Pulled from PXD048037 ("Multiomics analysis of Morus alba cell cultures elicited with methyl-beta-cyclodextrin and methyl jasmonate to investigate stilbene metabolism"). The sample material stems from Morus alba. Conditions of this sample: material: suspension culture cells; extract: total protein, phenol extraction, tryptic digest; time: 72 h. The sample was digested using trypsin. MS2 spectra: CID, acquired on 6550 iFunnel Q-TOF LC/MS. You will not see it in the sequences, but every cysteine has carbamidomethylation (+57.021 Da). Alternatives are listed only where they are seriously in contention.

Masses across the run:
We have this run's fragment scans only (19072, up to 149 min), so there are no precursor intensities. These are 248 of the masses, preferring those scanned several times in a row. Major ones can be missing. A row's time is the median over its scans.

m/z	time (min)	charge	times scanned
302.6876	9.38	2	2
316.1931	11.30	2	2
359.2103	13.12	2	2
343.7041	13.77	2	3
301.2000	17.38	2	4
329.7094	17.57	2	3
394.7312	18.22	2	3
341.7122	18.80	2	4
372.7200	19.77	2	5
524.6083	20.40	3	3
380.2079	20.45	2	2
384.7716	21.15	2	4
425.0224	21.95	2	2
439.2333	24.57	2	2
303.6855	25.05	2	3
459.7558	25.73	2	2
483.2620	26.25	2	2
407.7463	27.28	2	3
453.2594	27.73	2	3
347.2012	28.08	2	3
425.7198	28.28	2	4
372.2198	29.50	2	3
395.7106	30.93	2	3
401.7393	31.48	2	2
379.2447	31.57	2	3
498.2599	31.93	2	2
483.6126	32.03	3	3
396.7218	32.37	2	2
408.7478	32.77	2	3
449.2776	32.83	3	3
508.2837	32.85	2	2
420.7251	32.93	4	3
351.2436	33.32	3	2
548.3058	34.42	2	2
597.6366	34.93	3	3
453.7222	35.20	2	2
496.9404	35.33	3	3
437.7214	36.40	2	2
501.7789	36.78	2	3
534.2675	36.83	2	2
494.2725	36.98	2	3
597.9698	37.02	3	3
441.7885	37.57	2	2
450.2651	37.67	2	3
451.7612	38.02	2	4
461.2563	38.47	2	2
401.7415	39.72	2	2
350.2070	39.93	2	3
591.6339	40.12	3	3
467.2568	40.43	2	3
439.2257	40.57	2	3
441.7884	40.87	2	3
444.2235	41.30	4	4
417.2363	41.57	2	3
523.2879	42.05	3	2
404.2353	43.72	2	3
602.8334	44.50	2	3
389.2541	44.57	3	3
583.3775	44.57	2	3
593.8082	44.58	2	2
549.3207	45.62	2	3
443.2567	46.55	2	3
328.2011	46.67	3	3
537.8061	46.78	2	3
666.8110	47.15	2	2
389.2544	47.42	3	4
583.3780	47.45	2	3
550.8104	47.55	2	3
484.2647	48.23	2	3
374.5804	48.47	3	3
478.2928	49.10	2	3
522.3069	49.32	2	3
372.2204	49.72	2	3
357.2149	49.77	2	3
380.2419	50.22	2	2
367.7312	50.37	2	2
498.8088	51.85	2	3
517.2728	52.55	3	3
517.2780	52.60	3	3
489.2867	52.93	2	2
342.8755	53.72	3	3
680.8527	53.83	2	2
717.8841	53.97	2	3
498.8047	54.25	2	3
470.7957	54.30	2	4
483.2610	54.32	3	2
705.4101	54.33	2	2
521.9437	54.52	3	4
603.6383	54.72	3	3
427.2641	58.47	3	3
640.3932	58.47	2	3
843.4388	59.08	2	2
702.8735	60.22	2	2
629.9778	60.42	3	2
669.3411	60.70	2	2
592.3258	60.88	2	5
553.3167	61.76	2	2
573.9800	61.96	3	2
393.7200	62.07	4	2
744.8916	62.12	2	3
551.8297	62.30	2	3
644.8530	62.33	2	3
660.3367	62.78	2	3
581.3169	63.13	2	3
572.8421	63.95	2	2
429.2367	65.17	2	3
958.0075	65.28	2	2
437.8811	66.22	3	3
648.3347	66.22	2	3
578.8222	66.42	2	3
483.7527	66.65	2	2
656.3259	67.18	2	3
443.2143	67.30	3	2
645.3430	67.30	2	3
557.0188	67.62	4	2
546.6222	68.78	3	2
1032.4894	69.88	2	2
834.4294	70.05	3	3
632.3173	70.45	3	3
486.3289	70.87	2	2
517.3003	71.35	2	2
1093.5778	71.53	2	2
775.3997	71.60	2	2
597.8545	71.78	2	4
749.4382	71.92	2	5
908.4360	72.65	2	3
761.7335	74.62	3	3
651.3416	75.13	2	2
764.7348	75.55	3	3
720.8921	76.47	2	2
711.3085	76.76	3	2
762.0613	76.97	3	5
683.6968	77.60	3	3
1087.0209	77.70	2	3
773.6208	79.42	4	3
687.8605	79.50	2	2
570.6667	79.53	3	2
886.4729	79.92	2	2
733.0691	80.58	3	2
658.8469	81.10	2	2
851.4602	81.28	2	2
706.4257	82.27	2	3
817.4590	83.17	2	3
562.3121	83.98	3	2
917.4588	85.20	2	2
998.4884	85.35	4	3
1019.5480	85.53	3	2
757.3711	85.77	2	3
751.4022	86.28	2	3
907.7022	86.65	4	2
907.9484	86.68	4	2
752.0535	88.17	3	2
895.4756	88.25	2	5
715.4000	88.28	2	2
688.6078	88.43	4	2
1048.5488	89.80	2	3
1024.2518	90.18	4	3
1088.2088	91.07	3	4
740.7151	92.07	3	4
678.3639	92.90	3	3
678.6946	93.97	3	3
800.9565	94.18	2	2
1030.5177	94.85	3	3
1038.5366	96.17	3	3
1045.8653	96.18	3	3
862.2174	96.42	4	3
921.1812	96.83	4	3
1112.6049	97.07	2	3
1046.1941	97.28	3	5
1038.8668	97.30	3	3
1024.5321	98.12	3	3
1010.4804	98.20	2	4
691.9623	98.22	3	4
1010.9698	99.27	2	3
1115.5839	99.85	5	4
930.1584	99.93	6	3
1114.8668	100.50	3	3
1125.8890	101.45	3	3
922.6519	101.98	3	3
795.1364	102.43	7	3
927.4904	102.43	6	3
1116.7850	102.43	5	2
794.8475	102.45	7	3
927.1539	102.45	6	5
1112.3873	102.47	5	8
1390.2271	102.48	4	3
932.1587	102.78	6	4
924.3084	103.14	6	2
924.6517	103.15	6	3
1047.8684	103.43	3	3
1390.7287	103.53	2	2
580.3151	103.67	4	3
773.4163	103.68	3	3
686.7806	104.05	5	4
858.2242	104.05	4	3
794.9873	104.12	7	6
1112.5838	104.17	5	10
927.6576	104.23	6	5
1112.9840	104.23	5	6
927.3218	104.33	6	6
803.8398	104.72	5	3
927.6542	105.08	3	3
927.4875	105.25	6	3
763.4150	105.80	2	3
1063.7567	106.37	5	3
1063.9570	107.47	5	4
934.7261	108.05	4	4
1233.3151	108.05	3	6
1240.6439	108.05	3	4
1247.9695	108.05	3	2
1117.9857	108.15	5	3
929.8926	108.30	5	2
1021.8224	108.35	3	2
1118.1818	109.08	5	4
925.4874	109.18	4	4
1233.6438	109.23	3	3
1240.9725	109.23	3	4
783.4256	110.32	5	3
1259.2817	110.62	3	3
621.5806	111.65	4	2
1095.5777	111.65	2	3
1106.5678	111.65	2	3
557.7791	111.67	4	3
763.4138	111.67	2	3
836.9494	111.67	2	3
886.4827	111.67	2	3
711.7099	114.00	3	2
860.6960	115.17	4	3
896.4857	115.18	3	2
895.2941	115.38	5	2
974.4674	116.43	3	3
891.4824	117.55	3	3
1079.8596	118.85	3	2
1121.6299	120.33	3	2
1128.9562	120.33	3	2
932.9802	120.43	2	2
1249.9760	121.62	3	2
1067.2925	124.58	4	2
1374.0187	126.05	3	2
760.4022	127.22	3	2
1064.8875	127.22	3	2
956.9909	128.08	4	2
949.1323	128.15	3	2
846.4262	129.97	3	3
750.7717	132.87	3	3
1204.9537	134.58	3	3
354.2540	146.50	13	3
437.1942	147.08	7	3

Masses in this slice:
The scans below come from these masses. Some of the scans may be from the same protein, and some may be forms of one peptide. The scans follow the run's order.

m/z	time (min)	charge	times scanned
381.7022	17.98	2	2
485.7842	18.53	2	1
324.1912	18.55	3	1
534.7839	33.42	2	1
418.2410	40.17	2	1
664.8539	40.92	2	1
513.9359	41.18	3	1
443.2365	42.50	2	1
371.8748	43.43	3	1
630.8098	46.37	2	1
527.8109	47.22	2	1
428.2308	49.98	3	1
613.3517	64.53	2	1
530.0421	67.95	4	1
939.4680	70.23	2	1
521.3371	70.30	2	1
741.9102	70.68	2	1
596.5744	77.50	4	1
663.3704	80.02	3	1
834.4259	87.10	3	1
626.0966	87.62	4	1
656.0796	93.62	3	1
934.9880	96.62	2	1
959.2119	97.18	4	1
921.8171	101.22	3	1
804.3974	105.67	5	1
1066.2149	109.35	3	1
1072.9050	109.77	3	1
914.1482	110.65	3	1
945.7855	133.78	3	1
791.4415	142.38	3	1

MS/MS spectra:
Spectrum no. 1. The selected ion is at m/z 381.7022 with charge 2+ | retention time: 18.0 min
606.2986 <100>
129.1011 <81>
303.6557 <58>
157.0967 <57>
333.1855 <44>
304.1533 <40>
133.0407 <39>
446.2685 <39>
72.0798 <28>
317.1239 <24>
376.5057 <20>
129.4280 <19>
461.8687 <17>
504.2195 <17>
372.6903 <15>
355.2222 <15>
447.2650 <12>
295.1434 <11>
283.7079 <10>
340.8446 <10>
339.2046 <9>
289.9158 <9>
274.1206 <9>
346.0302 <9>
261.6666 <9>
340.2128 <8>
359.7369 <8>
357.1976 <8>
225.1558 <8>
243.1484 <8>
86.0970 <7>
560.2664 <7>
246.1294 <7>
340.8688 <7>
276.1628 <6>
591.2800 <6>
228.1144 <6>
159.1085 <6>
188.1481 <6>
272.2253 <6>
Candidates, best first:
* GVCLGTR: fairly high, 95%
Peak identities: 276.1628 is y2, 333.1855 is y3, 446.2685 is y4, 606.2986 is y5, 303.6557 is y5²⁺, 157.0967 is b2, 317.1239 is b3, 295.1434 is y5-NH3²⁺, 129.1011 is a2, 372.6903 is precursor-H2O²⁺, 274.1206 is int. CL, 72.0798 is Imm-V, 86.0970 is Imm-L/I, 133.0407 is Imm-C(cam)

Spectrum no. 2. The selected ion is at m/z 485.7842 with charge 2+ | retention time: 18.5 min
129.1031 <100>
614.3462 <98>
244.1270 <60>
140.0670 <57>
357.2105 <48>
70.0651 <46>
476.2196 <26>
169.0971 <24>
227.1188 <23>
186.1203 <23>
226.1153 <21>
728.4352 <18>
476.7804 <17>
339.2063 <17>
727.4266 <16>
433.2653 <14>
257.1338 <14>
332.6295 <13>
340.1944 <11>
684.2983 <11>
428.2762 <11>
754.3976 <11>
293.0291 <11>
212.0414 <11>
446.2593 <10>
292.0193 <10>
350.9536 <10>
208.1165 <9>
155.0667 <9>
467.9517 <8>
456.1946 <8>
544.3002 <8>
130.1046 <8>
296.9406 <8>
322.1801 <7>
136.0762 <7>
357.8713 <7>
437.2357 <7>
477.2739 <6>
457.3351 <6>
Candidates, best first:
* DKIPAEVAK: high, 98%
Peak identities: 446.2593 is y4, 614.3462 is y6, 727.4266 is y7, 244.1270 is b2, 357.2105 is b3, 226.1153 is b2-H2O, 339.2063 is b3-H2O, 437.2357 is b4-NH3, 476.7804 is precursor-H2O²⁺, 477.2739 is precursor-NH3²⁺, 169.0971 is int. PA, 70.0651 is Imm-P

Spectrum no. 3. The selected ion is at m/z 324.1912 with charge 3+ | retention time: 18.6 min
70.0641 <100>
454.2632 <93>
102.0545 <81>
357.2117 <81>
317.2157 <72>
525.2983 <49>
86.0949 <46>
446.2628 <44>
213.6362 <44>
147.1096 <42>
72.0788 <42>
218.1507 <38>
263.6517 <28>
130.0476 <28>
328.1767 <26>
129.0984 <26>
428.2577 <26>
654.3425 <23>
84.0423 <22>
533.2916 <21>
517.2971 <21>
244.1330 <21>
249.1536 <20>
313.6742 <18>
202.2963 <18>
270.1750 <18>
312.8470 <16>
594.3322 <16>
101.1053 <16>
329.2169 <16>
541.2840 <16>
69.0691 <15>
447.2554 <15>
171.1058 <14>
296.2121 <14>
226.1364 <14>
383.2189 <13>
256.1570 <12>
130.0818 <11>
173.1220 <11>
Same neutral mass as scan 2, in a different charge state and at about the same time. The peaks in common include scan 2's b2, b3 and y4.
Candidates, best first:
* DKIPAEVAK: high, 99%
Peak identities: 218.1507 is y2, 317.2157 is y3, 446.2628 is y4, 517.2971 is y5, 244.1330 is b2, 357.2117 is b3, 454.2632 is b4, 525.2983 is b5, 654.3425 is b6, 428.2577 is y4-H2O, 329.2169 is a3, 70.0641 is Imm-P, 72.0788 is Imm-V, 86.0949 is Imm-L/I, 101.1053 is Imm-K, 102.0545 is Imm-E

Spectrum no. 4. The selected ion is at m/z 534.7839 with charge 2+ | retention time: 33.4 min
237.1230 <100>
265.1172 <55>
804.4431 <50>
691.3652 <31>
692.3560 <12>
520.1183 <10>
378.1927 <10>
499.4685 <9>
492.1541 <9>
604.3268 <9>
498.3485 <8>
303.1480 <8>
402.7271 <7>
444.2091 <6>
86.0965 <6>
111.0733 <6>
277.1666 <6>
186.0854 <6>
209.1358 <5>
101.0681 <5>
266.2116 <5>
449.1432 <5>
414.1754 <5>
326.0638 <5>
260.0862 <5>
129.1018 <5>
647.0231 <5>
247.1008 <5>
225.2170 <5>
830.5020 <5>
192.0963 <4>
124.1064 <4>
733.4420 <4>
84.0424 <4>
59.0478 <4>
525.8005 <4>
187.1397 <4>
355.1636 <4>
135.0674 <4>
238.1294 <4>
Candidates, best first:
* TYISGDALTK: fairly high, 90%
Peak identities: 604.3268 is y6, 691.3652 is y7, 804.4431 is y8, 402.7271 is y8²⁺, 265.1172 is b2, 129.1018 is y1-H2O, 237.1230 is a2, 260.0862 is int. SGD, 86.0965 is Imm-L/I

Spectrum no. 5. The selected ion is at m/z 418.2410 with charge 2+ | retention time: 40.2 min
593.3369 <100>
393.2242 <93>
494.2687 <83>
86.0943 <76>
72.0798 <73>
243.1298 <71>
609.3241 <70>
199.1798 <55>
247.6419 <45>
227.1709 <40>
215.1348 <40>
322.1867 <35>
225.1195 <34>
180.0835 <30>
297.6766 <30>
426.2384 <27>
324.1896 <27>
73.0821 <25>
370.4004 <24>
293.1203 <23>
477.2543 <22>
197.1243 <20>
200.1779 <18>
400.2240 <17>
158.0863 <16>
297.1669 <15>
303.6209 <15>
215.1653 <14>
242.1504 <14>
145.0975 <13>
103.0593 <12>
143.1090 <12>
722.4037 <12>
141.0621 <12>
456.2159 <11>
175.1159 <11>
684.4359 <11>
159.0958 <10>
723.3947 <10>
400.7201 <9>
Candidates, best first:
* ELVTAFR: fairly high, 90%
Peak identities: 175.1159 is y1, 322.1867 is y2, 393.2242 is y3, 494.2687 is y4, 247.6419 is y4²⁺, 593.3369 is y5, 297.1669 is y5²⁺, 243.1298 is b2, 477.2543 is y4-NH3, 225.1195 is b2-H2O, 324.1896 is b3-H2O, 215.1348 is a2, 72.0798 is Imm-V, 86.0943 is Imm-L/I

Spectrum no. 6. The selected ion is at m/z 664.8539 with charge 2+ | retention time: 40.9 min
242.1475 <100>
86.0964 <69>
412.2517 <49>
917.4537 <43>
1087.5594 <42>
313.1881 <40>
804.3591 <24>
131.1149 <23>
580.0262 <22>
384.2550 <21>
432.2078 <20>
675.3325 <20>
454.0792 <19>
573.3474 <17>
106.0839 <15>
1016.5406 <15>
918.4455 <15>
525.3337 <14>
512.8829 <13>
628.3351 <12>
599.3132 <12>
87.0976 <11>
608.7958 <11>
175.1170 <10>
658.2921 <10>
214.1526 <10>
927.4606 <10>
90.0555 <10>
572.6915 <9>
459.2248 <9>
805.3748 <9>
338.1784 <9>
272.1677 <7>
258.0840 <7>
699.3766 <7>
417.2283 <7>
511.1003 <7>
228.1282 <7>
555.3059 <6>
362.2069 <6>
Candidates, best first:
* IQAVIESGVCPR: high, 99%
Peak identities: 175.1170 is y1, 272.1677 is y2, 432.2078 is y3, 675.3325 is y6, 804.3591 is y7, 917.4537 is y8, 459.2248 is y8²⁺, 1087.5594 is y10, 242.1475 is b2, 313.1881 is b3, 412.2517 is b4, 525.3337 is b5, 658.2921 is y6-NH3, 599.3132 is y11-H2O²⁺, 214.1526 is a2, 384.2550 is a4, 86.0964 is Imm-L/I

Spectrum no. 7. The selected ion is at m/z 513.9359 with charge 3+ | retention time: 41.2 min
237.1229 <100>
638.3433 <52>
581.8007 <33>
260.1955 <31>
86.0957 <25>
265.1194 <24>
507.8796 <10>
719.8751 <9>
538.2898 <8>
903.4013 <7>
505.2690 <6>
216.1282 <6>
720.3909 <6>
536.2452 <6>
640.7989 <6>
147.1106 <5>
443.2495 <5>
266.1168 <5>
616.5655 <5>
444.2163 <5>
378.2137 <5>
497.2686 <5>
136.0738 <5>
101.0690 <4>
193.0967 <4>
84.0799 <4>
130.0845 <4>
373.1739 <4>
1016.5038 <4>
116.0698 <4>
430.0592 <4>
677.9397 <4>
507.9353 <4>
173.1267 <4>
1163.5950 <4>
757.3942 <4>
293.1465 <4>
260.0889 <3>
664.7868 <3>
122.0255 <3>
Candidates, best first:
* TYISGDALTKDDIK: fairly high, 90%
Peak identities: 147.1106 is y1, 260.1955 is y2, 538.2898 is y10²⁺, 581.8007 is y11²⁺, 638.3433 is y12²⁺, 719.8751 is y13²⁺, 265.1194 is b2, 640.7989 is b12²⁺, 130.0845 is y1-NH3, 443.2495 is y8-H2O²⁺, 237.1229 is a2, 507.9353 is precursor-H2O³⁺, 260.0889 is int. SGD, 373.1739 is int. ISGD, 84.0799 is Imm-K-NH3, 86.0957 is Imm-L/I, 136.0738 is Imm-Y

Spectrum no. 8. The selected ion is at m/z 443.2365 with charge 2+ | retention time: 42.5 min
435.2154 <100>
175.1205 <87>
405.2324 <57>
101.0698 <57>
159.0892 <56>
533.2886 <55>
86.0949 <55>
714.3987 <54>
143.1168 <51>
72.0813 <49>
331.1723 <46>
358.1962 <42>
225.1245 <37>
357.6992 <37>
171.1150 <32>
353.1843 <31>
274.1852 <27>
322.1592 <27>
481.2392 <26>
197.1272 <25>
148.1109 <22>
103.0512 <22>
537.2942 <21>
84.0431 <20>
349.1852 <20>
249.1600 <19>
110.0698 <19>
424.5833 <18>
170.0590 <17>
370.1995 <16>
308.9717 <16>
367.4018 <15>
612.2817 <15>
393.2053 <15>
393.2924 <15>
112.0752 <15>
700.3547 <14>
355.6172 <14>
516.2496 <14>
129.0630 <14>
Candidates, best first:
* (-17.03)-QIQQMVR: high, 99%
Peak identities: 175.1205 is y1, 274.1852 is y2, 405.2324 is y3, 533.2886 is y4, 331.1723 is y5²⁺, 225.1245 is b2, 353.1843 is b3, 481.2392 is b4, 612.2817 is b5, 516.2496 is y4-NH3, 84.0431 is a1, 197.1272 is a2, 72.0813 is Imm-V, 86.0949 is Imm-L/I, 101.0698 is Imm-Q

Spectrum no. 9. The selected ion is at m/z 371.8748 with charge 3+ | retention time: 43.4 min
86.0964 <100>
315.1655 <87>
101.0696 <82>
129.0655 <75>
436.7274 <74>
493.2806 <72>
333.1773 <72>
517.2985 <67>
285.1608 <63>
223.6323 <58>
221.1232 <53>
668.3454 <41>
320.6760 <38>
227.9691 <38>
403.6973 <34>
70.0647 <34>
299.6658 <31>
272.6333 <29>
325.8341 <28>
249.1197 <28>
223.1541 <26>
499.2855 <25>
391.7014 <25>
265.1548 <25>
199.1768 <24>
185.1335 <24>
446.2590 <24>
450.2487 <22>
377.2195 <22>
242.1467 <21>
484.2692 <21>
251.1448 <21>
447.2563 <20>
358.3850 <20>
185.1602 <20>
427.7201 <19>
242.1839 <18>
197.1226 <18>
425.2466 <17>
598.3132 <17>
Candidates, best first:
* GALHFAAIEGK: fairly high, 95%
Peak identities: 333.1773 is y3, 446.2590 is y4, 223.6323 is y4²⁺, 517.2985 is y5, 436.7274 is y8²⁺, 493.2806 is y9²⁺, 129.0655 is b2, 242.1467 is b3, 668.3454 is b7, 315.1655 is y3-H2O, 499.2855 is y5-H2O, 484.2692 is y9-H2O²⁺, 101.0696 is a2, 86.0964 is Imm-L/I

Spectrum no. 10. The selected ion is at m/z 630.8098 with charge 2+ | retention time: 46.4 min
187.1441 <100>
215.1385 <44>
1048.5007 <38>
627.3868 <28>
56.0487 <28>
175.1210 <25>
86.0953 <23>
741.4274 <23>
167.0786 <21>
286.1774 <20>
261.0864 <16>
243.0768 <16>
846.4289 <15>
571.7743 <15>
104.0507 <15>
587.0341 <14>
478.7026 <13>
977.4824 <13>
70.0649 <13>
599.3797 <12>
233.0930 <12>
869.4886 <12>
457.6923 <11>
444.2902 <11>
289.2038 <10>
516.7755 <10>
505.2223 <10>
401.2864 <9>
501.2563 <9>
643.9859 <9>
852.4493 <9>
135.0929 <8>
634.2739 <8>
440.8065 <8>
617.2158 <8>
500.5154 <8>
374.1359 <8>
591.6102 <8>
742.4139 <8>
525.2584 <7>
Candidates, best first:
* EMMQNPELLR: high, 99%
Peak identities: 175.1210 is y1, 401.2864 is y3, 627.3868 is y5, 741.4274 is y6, 869.4886 is y7, 261.0864 is b2, 852.4493 is y7-NH3, 243.0768 is b2-H2O, 617.2158 is b5-NH3, 233.0930 is a2, 70.0649 is Imm-P, 86.0953 is Imm-L/I, 104.0507 is Imm-M

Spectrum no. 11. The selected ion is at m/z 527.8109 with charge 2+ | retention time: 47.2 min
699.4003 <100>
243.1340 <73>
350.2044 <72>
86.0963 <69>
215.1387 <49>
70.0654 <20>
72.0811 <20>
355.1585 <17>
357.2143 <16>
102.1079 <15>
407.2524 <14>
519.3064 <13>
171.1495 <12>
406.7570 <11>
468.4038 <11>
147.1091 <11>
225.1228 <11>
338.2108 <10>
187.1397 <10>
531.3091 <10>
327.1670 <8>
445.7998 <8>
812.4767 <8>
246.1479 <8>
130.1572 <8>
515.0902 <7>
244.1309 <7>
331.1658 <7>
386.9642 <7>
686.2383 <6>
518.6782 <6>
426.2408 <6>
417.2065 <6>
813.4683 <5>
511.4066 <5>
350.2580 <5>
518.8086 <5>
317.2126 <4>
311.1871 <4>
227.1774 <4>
Candidates, best first:
* EILPAGEVVK: fairly high, 90%
Peak identities: 531.3091 is y5, 699.4003 is y7, 350.2044 is y7²⁺, 812.4767 is y8, 243.1340 is b2, 225.1228 is b2-H2O, 338.2108 is b3-H2O, 215.1387 is a2, 518.8086 is precursor-H2O²⁺, 519.3064 is precursor-NH3²⁺, 355.1585 is int. PAGE, 70.0654 is Imm-P, 72.0811 is Imm-V, 86.0963 is Imm-L/I

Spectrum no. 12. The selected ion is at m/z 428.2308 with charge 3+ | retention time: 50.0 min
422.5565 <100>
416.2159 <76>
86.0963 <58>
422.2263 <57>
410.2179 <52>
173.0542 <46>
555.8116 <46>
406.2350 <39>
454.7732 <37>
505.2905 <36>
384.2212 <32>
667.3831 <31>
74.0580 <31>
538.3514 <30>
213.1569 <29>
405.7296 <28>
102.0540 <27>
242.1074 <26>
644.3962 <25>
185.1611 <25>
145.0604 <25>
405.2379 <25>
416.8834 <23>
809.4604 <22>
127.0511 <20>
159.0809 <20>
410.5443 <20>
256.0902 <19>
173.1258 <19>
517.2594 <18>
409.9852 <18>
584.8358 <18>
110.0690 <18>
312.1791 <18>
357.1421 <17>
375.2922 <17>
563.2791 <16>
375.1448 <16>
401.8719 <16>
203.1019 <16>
Candidates, best first:
* N(+0.98)GTTVAAELIHR: high, 98%
Peak identities: 312.1791 is y2, 538.3514 is y4, 667.3831 is y5, 809.4604 is y7, 405.2379 is y7²⁺, 454.7732 is y8²⁺, 505.2905 is y9²⁺, 555.8116 is y10²⁺, 173.0542 is b2, 375.1448 is b4, 256.0902 is b3-H2O, 357.1421 is b4-H2O, 145.0604 is a2, 422.2263 is precursor-H2O³⁺, 422.5565 is precursor-NH3³⁺, 203.1019 is int. TT, 86.0963 is Imm-L/I, 102.0540 is Imm-E, 110.0690 is Imm-H

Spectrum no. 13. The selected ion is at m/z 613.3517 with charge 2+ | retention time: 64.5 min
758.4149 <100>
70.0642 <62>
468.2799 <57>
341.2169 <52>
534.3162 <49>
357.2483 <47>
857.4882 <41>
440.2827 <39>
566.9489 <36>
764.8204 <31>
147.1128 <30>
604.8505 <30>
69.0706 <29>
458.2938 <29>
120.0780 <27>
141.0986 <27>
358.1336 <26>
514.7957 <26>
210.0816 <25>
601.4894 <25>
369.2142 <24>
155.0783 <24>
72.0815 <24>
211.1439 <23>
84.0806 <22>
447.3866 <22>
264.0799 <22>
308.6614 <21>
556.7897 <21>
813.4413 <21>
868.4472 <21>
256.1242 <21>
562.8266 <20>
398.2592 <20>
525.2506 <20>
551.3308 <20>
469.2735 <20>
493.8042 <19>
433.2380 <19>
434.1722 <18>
Candidates, best first:
* TGPLVGGWTPIK: high, 99%
Peak identities: 147.1128 is y1, 357.2483 is y3, 458.2938 is y4, 758.4149 is y7, 857.4882 is y8, 534.3162 is y10²⁺, 562.8266 is y11²⁺, 256.1242 is b3, 369.2142 is b4, 468.2799 is b5, 440.2827 is y4-H2O, 341.2169 is a4, 211.1439 is int. PL, 70.0642 is Imm-P, 72.0815 is Imm-V, 84.0806 is Imm-K-NH3

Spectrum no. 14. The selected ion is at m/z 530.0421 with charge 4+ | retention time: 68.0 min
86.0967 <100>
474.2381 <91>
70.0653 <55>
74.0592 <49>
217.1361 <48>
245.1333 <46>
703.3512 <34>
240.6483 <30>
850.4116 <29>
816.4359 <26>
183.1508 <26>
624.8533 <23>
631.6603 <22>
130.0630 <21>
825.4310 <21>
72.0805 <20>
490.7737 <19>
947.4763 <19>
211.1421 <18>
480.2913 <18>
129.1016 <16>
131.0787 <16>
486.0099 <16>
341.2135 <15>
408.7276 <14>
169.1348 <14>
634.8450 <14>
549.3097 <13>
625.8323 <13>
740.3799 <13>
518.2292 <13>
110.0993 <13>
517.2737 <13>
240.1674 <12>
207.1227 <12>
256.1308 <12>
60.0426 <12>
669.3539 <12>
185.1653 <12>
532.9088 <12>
Candidates, best first:
* TGPLVGGWTPIKDLSDPHVK: fairly high, 90%
Peak identities: 74.0592 is y1²⁺, 480.2913 is y4, 240.6483 is y4²⁺, 624.8533 is y11²⁺, 825.4310 is y15²⁺, 256.1308 is b3, 129.1016 is y1-H2O, 816.4359 is y15-H2O²⁺, 70.0653 is Imm-P, 72.0805 is Imm-V, 86.0967 is Imm-L/I

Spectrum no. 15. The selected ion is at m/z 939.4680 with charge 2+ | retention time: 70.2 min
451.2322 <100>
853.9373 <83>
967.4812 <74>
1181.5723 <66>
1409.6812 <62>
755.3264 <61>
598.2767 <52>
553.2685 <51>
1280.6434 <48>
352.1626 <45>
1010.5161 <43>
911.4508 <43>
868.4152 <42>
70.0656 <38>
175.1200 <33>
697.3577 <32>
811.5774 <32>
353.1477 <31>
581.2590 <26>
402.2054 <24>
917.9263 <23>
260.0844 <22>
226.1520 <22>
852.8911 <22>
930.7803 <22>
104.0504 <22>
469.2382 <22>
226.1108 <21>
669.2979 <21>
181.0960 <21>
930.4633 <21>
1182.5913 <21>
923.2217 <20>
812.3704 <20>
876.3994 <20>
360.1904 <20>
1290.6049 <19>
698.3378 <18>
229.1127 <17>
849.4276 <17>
Candidates, best first:
* GNPTVEVDVVLSDGSFSR: high, 99%
Peak identities: 175.1200 is y1, 553.2685 is y5, 755.3264 is y7, 868.4152 is y8, 967.4812 is y9, 1181.5723 is y11, 1280.6434 is y12, 1409.6812 is y13, 853.9373 is y16²⁺, 469.2382 is b5, 598.2767 is b6, 697.3577 is b7, 812.3704 is b8, 911.4508 is b9, 1010.5161 is b10, 352.1626 is b4-H2O, 353.1477 is b4-NH3, 451.2322 is b5-H2O, 581.2590 is b6-NH3, 930.4633 is precursor-H2O²⁺, 260.0844 is int. SDG, 70.0656 is Imm-P

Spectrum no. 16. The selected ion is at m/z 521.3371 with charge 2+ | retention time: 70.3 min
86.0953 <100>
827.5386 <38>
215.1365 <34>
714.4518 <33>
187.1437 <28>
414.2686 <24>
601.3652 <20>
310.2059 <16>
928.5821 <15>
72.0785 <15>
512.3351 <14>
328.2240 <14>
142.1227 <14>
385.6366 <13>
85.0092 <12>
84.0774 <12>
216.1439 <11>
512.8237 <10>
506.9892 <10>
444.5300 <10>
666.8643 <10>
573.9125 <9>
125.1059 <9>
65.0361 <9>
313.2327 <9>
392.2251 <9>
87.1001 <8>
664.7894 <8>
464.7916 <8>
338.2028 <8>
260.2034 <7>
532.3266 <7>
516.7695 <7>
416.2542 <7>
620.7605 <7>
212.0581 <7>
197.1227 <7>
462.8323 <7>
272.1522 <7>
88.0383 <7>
Candidates, best first:
* LTIINNLLK: fairly high, 95%
Peak identities: 601.3652 is y5, 714.4518 is y6, 827.5386 is y7, 414.2686 is y7²⁺, 928.5821 is y8, 464.7916 is y8²⁺, 215.1365 is b2, 328.2240 is b3, 187.1437 is a2, 512.3351 is precursor-H2O²⁺, 512.8237 is precursor-NH3²⁺, 86.0953 is Imm-L/I, 87.1001 is Imm-L/I+i

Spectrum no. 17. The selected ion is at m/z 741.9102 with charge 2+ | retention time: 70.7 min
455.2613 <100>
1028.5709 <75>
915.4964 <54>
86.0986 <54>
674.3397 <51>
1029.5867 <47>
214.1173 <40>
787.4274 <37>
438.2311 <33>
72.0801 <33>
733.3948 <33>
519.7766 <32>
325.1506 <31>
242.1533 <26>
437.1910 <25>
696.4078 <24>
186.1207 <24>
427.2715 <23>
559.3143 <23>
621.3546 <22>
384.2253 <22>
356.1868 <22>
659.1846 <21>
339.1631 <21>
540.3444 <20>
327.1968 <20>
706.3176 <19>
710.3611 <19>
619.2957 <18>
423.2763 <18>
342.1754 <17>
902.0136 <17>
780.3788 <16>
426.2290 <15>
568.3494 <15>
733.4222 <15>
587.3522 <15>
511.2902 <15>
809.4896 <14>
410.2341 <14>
Candidates, best first:
* AGINVIQIDEAALR: fairly high, 90%
Peak identities: 559.3143 is y5, 674.3397 is y6, 787.4274 is y7, 915.4964 is y8, 1028.5709 is y9, 621.3546 is y11²⁺, 242.1533 is b3, 356.1868 is b4, 455.2613 is b5, 568.3494 is b6, 696.4078 is b7, 809.4896 is b8, 339.1631 is b4-NH3, 438.2311 is b5-NH3, 733.3948 is precursor-NH3²⁺, 214.1173 is int. NV, 384.2253 is int. GINV, 72.0801 is Imm-V, 86.0986 is Imm-L/I

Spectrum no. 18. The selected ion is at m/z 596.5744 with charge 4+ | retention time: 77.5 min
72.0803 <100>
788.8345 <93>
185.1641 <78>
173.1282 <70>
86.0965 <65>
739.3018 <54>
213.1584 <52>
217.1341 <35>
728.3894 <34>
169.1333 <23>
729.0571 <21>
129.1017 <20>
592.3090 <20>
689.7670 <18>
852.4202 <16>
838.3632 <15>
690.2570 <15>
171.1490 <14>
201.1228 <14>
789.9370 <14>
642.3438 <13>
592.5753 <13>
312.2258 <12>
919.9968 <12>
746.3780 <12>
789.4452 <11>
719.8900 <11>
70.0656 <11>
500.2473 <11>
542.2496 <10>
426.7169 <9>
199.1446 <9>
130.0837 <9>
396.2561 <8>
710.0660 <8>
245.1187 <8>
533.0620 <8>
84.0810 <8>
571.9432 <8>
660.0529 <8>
Candidates, best first:
* SLTDKPFGVGVVLAFPHEENVK: fairly high, 90%
Peak identities: 852.4202 is y7, 426.7169 is y7²⁺, 500.2473 is y8²⁺, 592.3090 is y10²⁺, 719.8900 is y13²⁺, 919.9968 is y17²⁺, 728.3894 is y20³⁺, 201.1228 is b2, 642.3438 is b6, 129.1017 is y1-H2O, 130.0837 is y1-NH3, 173.1282 is a2, 171.1490 is int. VV-CO, 185.1641 is int. VL-CO, 199.1446 is int. VV, 213.1584 is int. VL, 312.2258 is int. VVL, 70.0656 is Imm-P, 72.0803 is Imm-V, 84.0810 is Imm-K-NH3, 86.0965 is Imm-L/I

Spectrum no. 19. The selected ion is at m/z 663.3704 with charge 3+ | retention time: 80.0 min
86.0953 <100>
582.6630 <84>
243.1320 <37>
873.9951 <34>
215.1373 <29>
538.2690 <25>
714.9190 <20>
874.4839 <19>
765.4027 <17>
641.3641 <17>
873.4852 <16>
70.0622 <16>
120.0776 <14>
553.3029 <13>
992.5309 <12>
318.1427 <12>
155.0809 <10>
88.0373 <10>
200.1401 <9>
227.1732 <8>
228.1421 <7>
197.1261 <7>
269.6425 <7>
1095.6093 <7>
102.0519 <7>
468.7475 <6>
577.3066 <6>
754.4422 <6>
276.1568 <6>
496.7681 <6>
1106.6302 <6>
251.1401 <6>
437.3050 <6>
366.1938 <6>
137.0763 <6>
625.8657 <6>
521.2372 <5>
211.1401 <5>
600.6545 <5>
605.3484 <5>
Candidates, best first:
* LEPGYPLIIGGINIPHER: fairly high, 90%
Peak identities: 538.2690 is y4, 269.6425 is y4²⁺, 765.4027 is y6, 992.5309 is y9, 496.7681 is y9²⁺, 553.3029 is y10²⁺, 714.9190 is y13²⁺, 873.4852 is y16²⁺, 582.6630 is y16³⁺, 243.1320 is b2, 521.2372 is y4-NH3, 215.1373 is a2, 155.0809 is int. PG, 227.1732 is int. LI, 318.1427 is int. PGY, 641.3641 is int. PGYPLI, 70.0622 is Imm-P, 86.0953 is Imm-L/I

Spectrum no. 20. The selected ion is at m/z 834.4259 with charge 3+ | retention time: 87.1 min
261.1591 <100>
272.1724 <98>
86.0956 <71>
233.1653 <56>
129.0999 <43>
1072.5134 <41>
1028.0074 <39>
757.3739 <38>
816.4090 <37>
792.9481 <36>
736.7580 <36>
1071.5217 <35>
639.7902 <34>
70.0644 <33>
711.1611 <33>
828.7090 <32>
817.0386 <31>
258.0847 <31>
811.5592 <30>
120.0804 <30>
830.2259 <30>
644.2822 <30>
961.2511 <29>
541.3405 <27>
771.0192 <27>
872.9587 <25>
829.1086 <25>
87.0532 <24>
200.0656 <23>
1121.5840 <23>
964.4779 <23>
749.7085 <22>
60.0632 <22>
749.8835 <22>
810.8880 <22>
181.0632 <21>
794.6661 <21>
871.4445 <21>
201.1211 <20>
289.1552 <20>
Candidates, best first:
* FLVSQGCIKPLCDLLICPDPR: fairly high, 90%
Peak identities: 272.1724 is y2, 644.2822 is y5, 757.3739 is y6, 1028.0074 is y17²⁺, 1071.5217 is y18²⁺, 261.1591 is b2, 816.4090 is b14²⁺, 872.9587 is b15²⁺, 233.1653 is a2, 70.0644 is Imm-P, 86.0956 is Imm-L/I, 120.0804 is Imm-F

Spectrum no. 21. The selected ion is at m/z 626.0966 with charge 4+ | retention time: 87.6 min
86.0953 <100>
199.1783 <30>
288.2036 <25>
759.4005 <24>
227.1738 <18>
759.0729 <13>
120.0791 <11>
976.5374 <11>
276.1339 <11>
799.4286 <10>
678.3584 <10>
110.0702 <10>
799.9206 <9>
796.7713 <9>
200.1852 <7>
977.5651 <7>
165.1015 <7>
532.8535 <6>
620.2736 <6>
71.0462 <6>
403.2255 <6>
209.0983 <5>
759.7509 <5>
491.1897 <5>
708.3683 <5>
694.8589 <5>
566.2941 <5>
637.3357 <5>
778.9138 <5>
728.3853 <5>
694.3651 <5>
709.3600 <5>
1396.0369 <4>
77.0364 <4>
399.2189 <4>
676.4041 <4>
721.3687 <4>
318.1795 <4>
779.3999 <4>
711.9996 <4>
Candidates, best first:
* LLAAVHAIDPLPHFNALAAYDLR: fairly high, 90%
Peak identities: 288.2036 is y2, 403.2255 is y3, 566.2941 is y4, 637.3357 is y5, 708.3683 is y6, 694.3651 is y12²⁺, 799.4286 is y14²⁺, 759.0729 is y21³⁺, 796.7713 is y22³⁺, 227.1738 is b2, 676.4041 is b7, 199.1783 is a2, 86.0953 is Imm-L/I, 110.0702 is Imm-H, 120.0791 is Imm-F, 759.4005 is y21³⁺+i

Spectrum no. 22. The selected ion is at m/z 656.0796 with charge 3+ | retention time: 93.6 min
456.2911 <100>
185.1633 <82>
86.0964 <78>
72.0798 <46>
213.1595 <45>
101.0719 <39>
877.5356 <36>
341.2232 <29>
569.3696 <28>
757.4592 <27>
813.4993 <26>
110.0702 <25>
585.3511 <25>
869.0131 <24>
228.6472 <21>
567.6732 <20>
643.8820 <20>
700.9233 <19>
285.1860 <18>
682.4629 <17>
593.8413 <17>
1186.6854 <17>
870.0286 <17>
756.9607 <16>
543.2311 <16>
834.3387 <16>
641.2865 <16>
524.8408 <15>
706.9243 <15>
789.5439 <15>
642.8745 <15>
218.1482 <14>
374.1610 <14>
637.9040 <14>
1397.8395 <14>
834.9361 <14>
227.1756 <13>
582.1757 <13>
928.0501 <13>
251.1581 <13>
Candidates, best first:
* LVQLLLHPSPSVLIPALR: fairly high, 90%
Peak identities: 456.2911 is y4, 228.6472 is y4²⁺, 569.3696 is y5, 682.4629 is y6, 643.8820 is y12²⁺, 756.9607 is y14²⁺, 813.4993 is y15²⁺, 877.5356 is y16²⁺, 213.1595 is b2, 341.2232 is b3, 1397.8395 is b13, 869.0131 is y16-NH3²⁺, 185.1633 is a2, 227.1756 is int. LL, 72.0798 is Imm-V, 86.0964 is Imm-L/I, 101.0719 is Imm-Q, 110.0702 is Imm-H, 757.4592 is y14²⁺+i

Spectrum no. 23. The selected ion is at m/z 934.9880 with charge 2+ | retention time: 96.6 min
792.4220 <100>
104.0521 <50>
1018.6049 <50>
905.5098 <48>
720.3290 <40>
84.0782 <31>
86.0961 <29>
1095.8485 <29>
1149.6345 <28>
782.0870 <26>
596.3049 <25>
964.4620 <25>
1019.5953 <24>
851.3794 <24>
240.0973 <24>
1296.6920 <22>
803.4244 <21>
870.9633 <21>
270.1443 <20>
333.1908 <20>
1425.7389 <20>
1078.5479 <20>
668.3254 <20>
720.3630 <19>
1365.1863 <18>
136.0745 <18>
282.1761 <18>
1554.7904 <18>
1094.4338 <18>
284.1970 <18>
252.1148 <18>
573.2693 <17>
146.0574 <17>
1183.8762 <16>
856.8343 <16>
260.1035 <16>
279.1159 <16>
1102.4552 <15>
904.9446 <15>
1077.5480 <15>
Candidates, best first:
* LAMQEFMILPVGASSFK: fairly high, 90%
Peak identities: 596.3049 is y6, 792.4220 is y8, 905.5098 is y9, 1149.6345 is y11, 1296.6920 is y12, 1425.7389 is y13, 573.2693 is b5, 851.3794 is b7, 964.4620 is b8, 1077.5480 is b9, 279.1159 is int. FM, 86.0961 is Imm-L/I, 104.0521 is Imm-M, 1078.5479 is b9+i

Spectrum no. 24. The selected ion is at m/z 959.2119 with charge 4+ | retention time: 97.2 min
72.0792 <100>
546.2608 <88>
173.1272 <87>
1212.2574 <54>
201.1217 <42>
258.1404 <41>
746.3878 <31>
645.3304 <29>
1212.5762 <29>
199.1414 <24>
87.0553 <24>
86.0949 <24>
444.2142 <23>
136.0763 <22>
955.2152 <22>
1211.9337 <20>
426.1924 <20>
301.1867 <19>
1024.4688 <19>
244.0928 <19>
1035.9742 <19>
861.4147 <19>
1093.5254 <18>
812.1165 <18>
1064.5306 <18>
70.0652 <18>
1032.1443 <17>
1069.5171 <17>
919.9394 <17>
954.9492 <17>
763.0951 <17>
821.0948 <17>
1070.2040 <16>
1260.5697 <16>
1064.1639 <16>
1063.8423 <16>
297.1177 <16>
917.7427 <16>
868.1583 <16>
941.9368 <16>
Candidates, best first:
* SLGADLAIDYTKENFEDLPEKFDVVYDTVGQADR: fairly high, 90%
Peak identities: 546.2608 is y5, 645.3304 is y6, 746.3878 is y7, 861.4147 is y8, 1024.4688 is y9, 919.9394 is y16²⁺, 1069.5171 is y27³⁺, 1211.9337 is y32³⁺, 201.1217 is b2, 258.1404 is b3, 444.2142 is b5, 941.9368 is b17²⁺, 1063.8423 is b28³⁺, 426.1924 is b5-H2O, 173.1272 is a2, 954.9492 is precursor-NH3⁴⁺, 244.0928 is int. EN, 70.0652 is Imm-P, 72.0792 is Imm-V, 86.0949 is Imm-L/I, 87.0553 is Imm-N, 136.0763 is Imm-Y

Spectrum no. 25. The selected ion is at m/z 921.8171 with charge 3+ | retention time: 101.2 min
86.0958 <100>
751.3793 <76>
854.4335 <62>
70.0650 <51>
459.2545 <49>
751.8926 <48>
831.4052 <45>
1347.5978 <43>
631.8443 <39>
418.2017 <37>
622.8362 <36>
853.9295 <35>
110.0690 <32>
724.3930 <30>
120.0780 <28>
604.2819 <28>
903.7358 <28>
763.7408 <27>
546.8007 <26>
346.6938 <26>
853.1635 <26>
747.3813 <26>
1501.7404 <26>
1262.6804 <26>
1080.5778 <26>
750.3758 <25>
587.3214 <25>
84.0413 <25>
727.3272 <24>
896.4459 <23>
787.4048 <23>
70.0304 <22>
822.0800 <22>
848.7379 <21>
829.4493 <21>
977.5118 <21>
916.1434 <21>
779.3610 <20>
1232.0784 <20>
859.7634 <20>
Candidates, best first: no peptide assigned

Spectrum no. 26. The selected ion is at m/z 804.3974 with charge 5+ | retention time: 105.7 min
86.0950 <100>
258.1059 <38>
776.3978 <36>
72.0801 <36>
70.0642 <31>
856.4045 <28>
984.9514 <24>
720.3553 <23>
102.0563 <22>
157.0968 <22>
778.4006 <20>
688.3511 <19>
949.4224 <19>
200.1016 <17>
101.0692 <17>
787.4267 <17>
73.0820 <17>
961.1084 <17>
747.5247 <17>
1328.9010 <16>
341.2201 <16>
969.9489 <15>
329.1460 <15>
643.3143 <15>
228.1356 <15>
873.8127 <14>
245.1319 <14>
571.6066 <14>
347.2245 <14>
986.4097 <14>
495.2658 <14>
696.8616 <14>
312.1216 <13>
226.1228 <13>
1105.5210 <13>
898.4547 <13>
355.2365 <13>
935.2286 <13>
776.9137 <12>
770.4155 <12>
Candidates, best first:
* VGALLLCDMAHISGLVAAQEAADPFEYCDIVTTTTHK: fairly high, 90%
Peak identities: 688.3511 is y6, 787.4267 is y7, 856.4045 is y14²⁺, 949.4224 is y16²⁺, 984.9514 is y17²⁺, 157.0968 is b2, 228.1356 is b3, 341.2201 is b4, 776.3978 is b15²⁺, 770.4155 is y7-NH3, 200.1016 is int. AQ, 258.1059 is int. QE, 329.1460 is int. AQE, 70.0642 is Imm-P, 72.0801 is Imm-V, 86.0950 is Imm-L/I, 101.0692 is Imm-Q, 102.0563 is Imm-E

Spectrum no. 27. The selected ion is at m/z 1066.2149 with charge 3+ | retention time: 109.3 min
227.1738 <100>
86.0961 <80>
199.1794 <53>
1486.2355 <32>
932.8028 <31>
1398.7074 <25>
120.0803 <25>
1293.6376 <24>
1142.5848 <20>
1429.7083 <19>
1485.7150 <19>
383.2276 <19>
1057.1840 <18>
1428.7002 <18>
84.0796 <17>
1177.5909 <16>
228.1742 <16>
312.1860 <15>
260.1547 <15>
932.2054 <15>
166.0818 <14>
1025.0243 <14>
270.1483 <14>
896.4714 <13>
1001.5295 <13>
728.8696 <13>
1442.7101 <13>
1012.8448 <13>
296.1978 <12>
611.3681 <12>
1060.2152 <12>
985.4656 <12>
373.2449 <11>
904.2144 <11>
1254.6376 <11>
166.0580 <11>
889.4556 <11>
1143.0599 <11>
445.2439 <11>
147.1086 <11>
Candidates, best first:
* IISSPLTMASFGDVLHVPSYESVSSLFNAK: fairly high, 90%
Peak identities: 1428.7002 is y13, 889.4556 is y16²⁺, 1025.0243 is y19²⁺, 1177.5909 is y22²⁺, 1293.6376 is y24²⁺, 1398.7074 is y26²⁺, 1485.7150 is y28²⁺, 227.1738 is b2, 611.3681 is b6, 1001.5295 is b10, 296.1978 is b3-H2O, 383.2276 is b4-H2O, 199.1794 is a2, 1060.2152 is precursor-H2O³⁺, 84.0796 is Imm-K-NH3, 86.0961 is Imm-L/I, 120.0803 is Imm-F, 1429.7083 is y13+i

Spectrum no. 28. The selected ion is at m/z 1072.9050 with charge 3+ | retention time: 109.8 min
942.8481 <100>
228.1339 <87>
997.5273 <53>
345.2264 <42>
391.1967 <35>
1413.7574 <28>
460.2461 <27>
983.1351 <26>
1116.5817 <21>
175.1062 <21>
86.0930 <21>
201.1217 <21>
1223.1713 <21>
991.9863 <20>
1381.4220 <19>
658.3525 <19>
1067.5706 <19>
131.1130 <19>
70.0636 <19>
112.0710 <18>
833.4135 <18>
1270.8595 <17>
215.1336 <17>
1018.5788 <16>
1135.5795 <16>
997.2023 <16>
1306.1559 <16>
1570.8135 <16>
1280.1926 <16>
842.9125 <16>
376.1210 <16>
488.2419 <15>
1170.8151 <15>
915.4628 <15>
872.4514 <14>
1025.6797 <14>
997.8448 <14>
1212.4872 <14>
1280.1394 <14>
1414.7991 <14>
Candidates, best first: unassigned

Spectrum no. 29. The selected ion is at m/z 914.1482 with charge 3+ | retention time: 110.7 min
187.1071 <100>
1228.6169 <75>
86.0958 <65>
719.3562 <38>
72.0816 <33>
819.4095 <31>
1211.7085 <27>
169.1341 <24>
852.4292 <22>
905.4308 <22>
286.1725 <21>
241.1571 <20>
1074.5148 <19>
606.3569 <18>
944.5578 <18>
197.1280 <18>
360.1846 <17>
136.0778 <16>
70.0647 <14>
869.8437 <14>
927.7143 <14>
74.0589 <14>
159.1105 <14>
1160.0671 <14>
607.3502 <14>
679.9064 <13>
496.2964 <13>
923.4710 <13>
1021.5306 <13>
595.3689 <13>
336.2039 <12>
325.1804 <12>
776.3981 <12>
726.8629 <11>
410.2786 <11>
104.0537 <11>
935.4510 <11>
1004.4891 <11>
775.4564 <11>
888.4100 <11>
Candidates, best first:
* SLVPVLYDWLANHNLVWPSLSCR at M+1: low, 55%
Peak identities: 719.3562 is y6, 360.1846 is y6²⁺, 905.4308 is y7, 1004.4891 is y8, 888.4100 is y7-NH3, 70.0647 is Imm-P, 72.0816 is Imm-V, 86.0958 is Imm-L/I, 136.0778 is Imm-Y

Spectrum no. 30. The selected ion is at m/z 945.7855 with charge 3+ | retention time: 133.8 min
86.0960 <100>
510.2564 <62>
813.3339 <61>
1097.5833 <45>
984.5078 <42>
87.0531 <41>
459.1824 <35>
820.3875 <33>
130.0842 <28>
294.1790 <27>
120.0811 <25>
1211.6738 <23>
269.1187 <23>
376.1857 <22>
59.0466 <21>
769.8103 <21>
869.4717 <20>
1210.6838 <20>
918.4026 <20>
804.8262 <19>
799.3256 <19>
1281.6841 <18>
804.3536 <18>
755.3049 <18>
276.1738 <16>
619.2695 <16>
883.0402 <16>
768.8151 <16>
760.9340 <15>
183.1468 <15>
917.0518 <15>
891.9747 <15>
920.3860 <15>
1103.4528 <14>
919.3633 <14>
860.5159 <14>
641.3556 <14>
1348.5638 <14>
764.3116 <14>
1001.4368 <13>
Candidates, best first:
* ATNGDTFLGGEDFDNALLDFLVSEFK: fairly high, 90%
Peak identities: 294.1790 is y2, 510.2564 is y4, 869.4717 is y7, 984.5078 is y8, 1097.5833 is y9, 1210.6838 is y10, 1281.6841 is y11, 641.3556 is y11²⁺, 459.1824 is b5, 820.3875 is b8, 130.0842 is y1-NH3, 376.1857 is int. LDF, 86.0960 is Imm-L/I, 120.0811 is Imm-F

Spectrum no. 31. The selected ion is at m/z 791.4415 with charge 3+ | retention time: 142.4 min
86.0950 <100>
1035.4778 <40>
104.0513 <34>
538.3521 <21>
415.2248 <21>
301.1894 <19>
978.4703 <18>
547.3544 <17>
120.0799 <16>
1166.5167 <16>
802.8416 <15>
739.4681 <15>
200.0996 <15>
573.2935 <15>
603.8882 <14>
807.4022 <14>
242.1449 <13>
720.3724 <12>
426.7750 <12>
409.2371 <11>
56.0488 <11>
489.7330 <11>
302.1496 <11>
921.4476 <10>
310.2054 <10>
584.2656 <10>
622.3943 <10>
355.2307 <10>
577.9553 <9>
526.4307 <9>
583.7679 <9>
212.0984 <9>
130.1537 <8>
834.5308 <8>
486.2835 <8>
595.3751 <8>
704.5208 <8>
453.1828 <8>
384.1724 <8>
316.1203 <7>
Candidates, best first:
* QAILLTVLQLLMGGGGSFSAGGPGK: fairly high, 90%
Peak identities: 301.1894 is y3, 415.2248 is y5, 573.2935 is y7, 720.3724 is y8, 807.4022 is y9, 921.4476 is y11, 978.4703 is y12, 489.7330 is y12²⁺, 1035.4778 is y13, 1166.5167 is y14, 583.7679 is y14²⁺, 200.0996 is b2, 739.4681 is b7, 409.2371 is b4-NH3, 622.3943 is b6-H2O, 834.5308 is b8-H2O, 302.1496 is int. LMG, 355.2307 is int. LQL, 86.0950 is Imm-L/I, 104.0513 is Imm-M, 120.0799 is Imm-F, 584.2656 is y14²⁺+i

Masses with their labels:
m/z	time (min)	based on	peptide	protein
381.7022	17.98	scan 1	GVCLGTR	Putative nitronate monooxygenase (W9SAP4)
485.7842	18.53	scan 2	DKIPAEVAK	Heat shock 70 kDa protein, mitochondrial (W9SKK5)
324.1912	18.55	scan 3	DKIPAEVAK	Heat shock 70 kDa protein, mitochondrial (W9SKK5)
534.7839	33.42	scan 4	TYISGDALTK	Elongation factor 1-beta 1 (W9R533)
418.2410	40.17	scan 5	ELVTAFR	Putative ankyrin repeat protein (W9RTB3)
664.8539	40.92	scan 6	IQAVIESGVCPR	Importin subunit alpha (W9R5N1)
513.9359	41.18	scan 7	TYISGDALTKDDIK	Elongation factor 1-beta 1 (W9R533)
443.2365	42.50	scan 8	(-17.03)-QIQQMVR	V-type proton ATPase subunit E (W9RQ18)
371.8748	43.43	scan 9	GALHFAAIEGK	Putative ankyrin repeat protein (W9RTB3)
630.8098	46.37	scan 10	EMMQNPELLR	Ubiquilin-1 (W9S8S6)
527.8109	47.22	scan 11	EILPAGEVVK	Putative nitronate monooxygenase (W9SAP4)
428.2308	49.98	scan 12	N(+0.98)GTTVAAELIHR	Mitochondrial outer membrane protein porin 4 (W9T279)
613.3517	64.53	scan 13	TGPLVGGWTPIK	Cysteine proteinase inhibitor 5 (W9R7F6)
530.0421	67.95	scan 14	TGPLVGGWTPIKDLSDPHVK	Cysteine proteinase inhibitor 5 (W9R7F6)
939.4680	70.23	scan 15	GNPTVEVDVVLSDGSFSR	phosphopyruvate hydratase (W9R689)
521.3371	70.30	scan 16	LTIINNLLK	ACT domain-containing protein ACR (W9QRG0)
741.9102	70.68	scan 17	AGINVIQIDEAALR	a variant or close relative of 5-methyltetrahydropteroyltriglutamate--homocysteine S-methyltransferase (W9R640)
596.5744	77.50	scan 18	SLTDKPFGVGVVLAFPHEENVK	Putative nitronate monooxygenase (W9SAP4)
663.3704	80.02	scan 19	LEPGYPLIIGGINIPHER	2-C-methyl-D-erythritol 2,4-cyclodiphosphate synthase (W9SB94)
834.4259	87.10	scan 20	FLVSQGCIKPLCDLLICPDPR	Importin subunit alpha (W9R5N1)
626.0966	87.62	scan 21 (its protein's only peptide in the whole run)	LLAAVHAIDPLPHFNALAAYDLR	SMP-30/Gluconolactonase/LRE-like region domain-containing protein (W9QIM4) (rests on one peptide)
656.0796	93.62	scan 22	LVQLLLHPSPSVLIPALR	a variant or close relative of Importin subunit alpha (W9R5N1)
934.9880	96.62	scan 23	LAMQEFMILPVGASSFK	phosphopyruvate hydratase (W9R689)
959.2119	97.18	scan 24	SLGADLAIDYTKENFEDLPEKFDVVYDTVGQADR	Quinone oxidoreductase-like protein (W9S0M4)
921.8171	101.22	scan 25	unlabelled	-
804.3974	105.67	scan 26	VGALLLCDMAHISGLVAAQEAADPFEYCDIVTTTTHK	Serine hydroxymethyltransferase (W9RUJ2)
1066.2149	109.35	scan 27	IISSPLTMASFGDVLHVPSYESVSSLFNAK	Complex III subunit II (W9RH22)
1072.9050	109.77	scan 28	unlabelled	-
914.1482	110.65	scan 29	SLVPVLYDWLANHNLVWPSLSCR at M+1 (uncertain)	a variant or close relative of WD-40 repeat-containing protein MSI4 (W9QS57), if the peptide is right
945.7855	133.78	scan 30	ATNGDTFLGGEDFDNALLDFLVSEFK	Heat shock 70 kDa protein, mitochondrial (W9SKK5)
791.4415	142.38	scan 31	QAILLTVLQLLMGGGGSFSAGGPGK	Complex III subunit II (W9RH22)

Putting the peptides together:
- Scans 1, 11 and 18: 3 peptides of Putative nitronate monooxygenase (L484_010808, W9SAP4, Morus notabilis). These scans cover residues 60-81, 191-197 and 306-315 of its 332 residues.
- Scans 2, 3 and 30: 2 peptides of Heat shock 70 kDa protein, mitochondrial (L484_014800, W9SKK5, Morus notabilis). These scans cover residues 258-283 and 593-601 of its 669 residues.
- Scans 4 and 7: 2 peptides of Elongation factor 1-beta 1 (L484_022530, W9R533, Morus notabilis). These scans cover residues 25-38 of its 222 residues.
- Scans 5 and 9: 2 peptides of Putative ankyrin repeat protein (L484_024564, W9RTB3, Morus notabilis). These scans cover residues 57-67 and 439-445 of its 464 residues.
- Scans 6, 20 and 22: 3 peptides of Importin subunit alpha (L484_006217, W9R5N1, Morus notabilis) or of its close relatives.
- Scans 13 and 14: 2 peptides of Cysteine proteinase inhibitor 5 (L484_004273, W9R7F6, Morus notabilis). These scans cover residues 22-41 of its 114 residues.
- Scans 15 and 23: 2 peptides of phosphopyruvate hydratase (L484_001983, W9R689, Morus notabilis). These scans cover residues 17-34 and 168-184 of its 419 residues.
- Scans 27 and 31: 2 peptides of Complex III subunit II (L484_026297, W9RH22, Morus notabilis). These scans cover residues 323-347 and 476-505 of its 505 residues.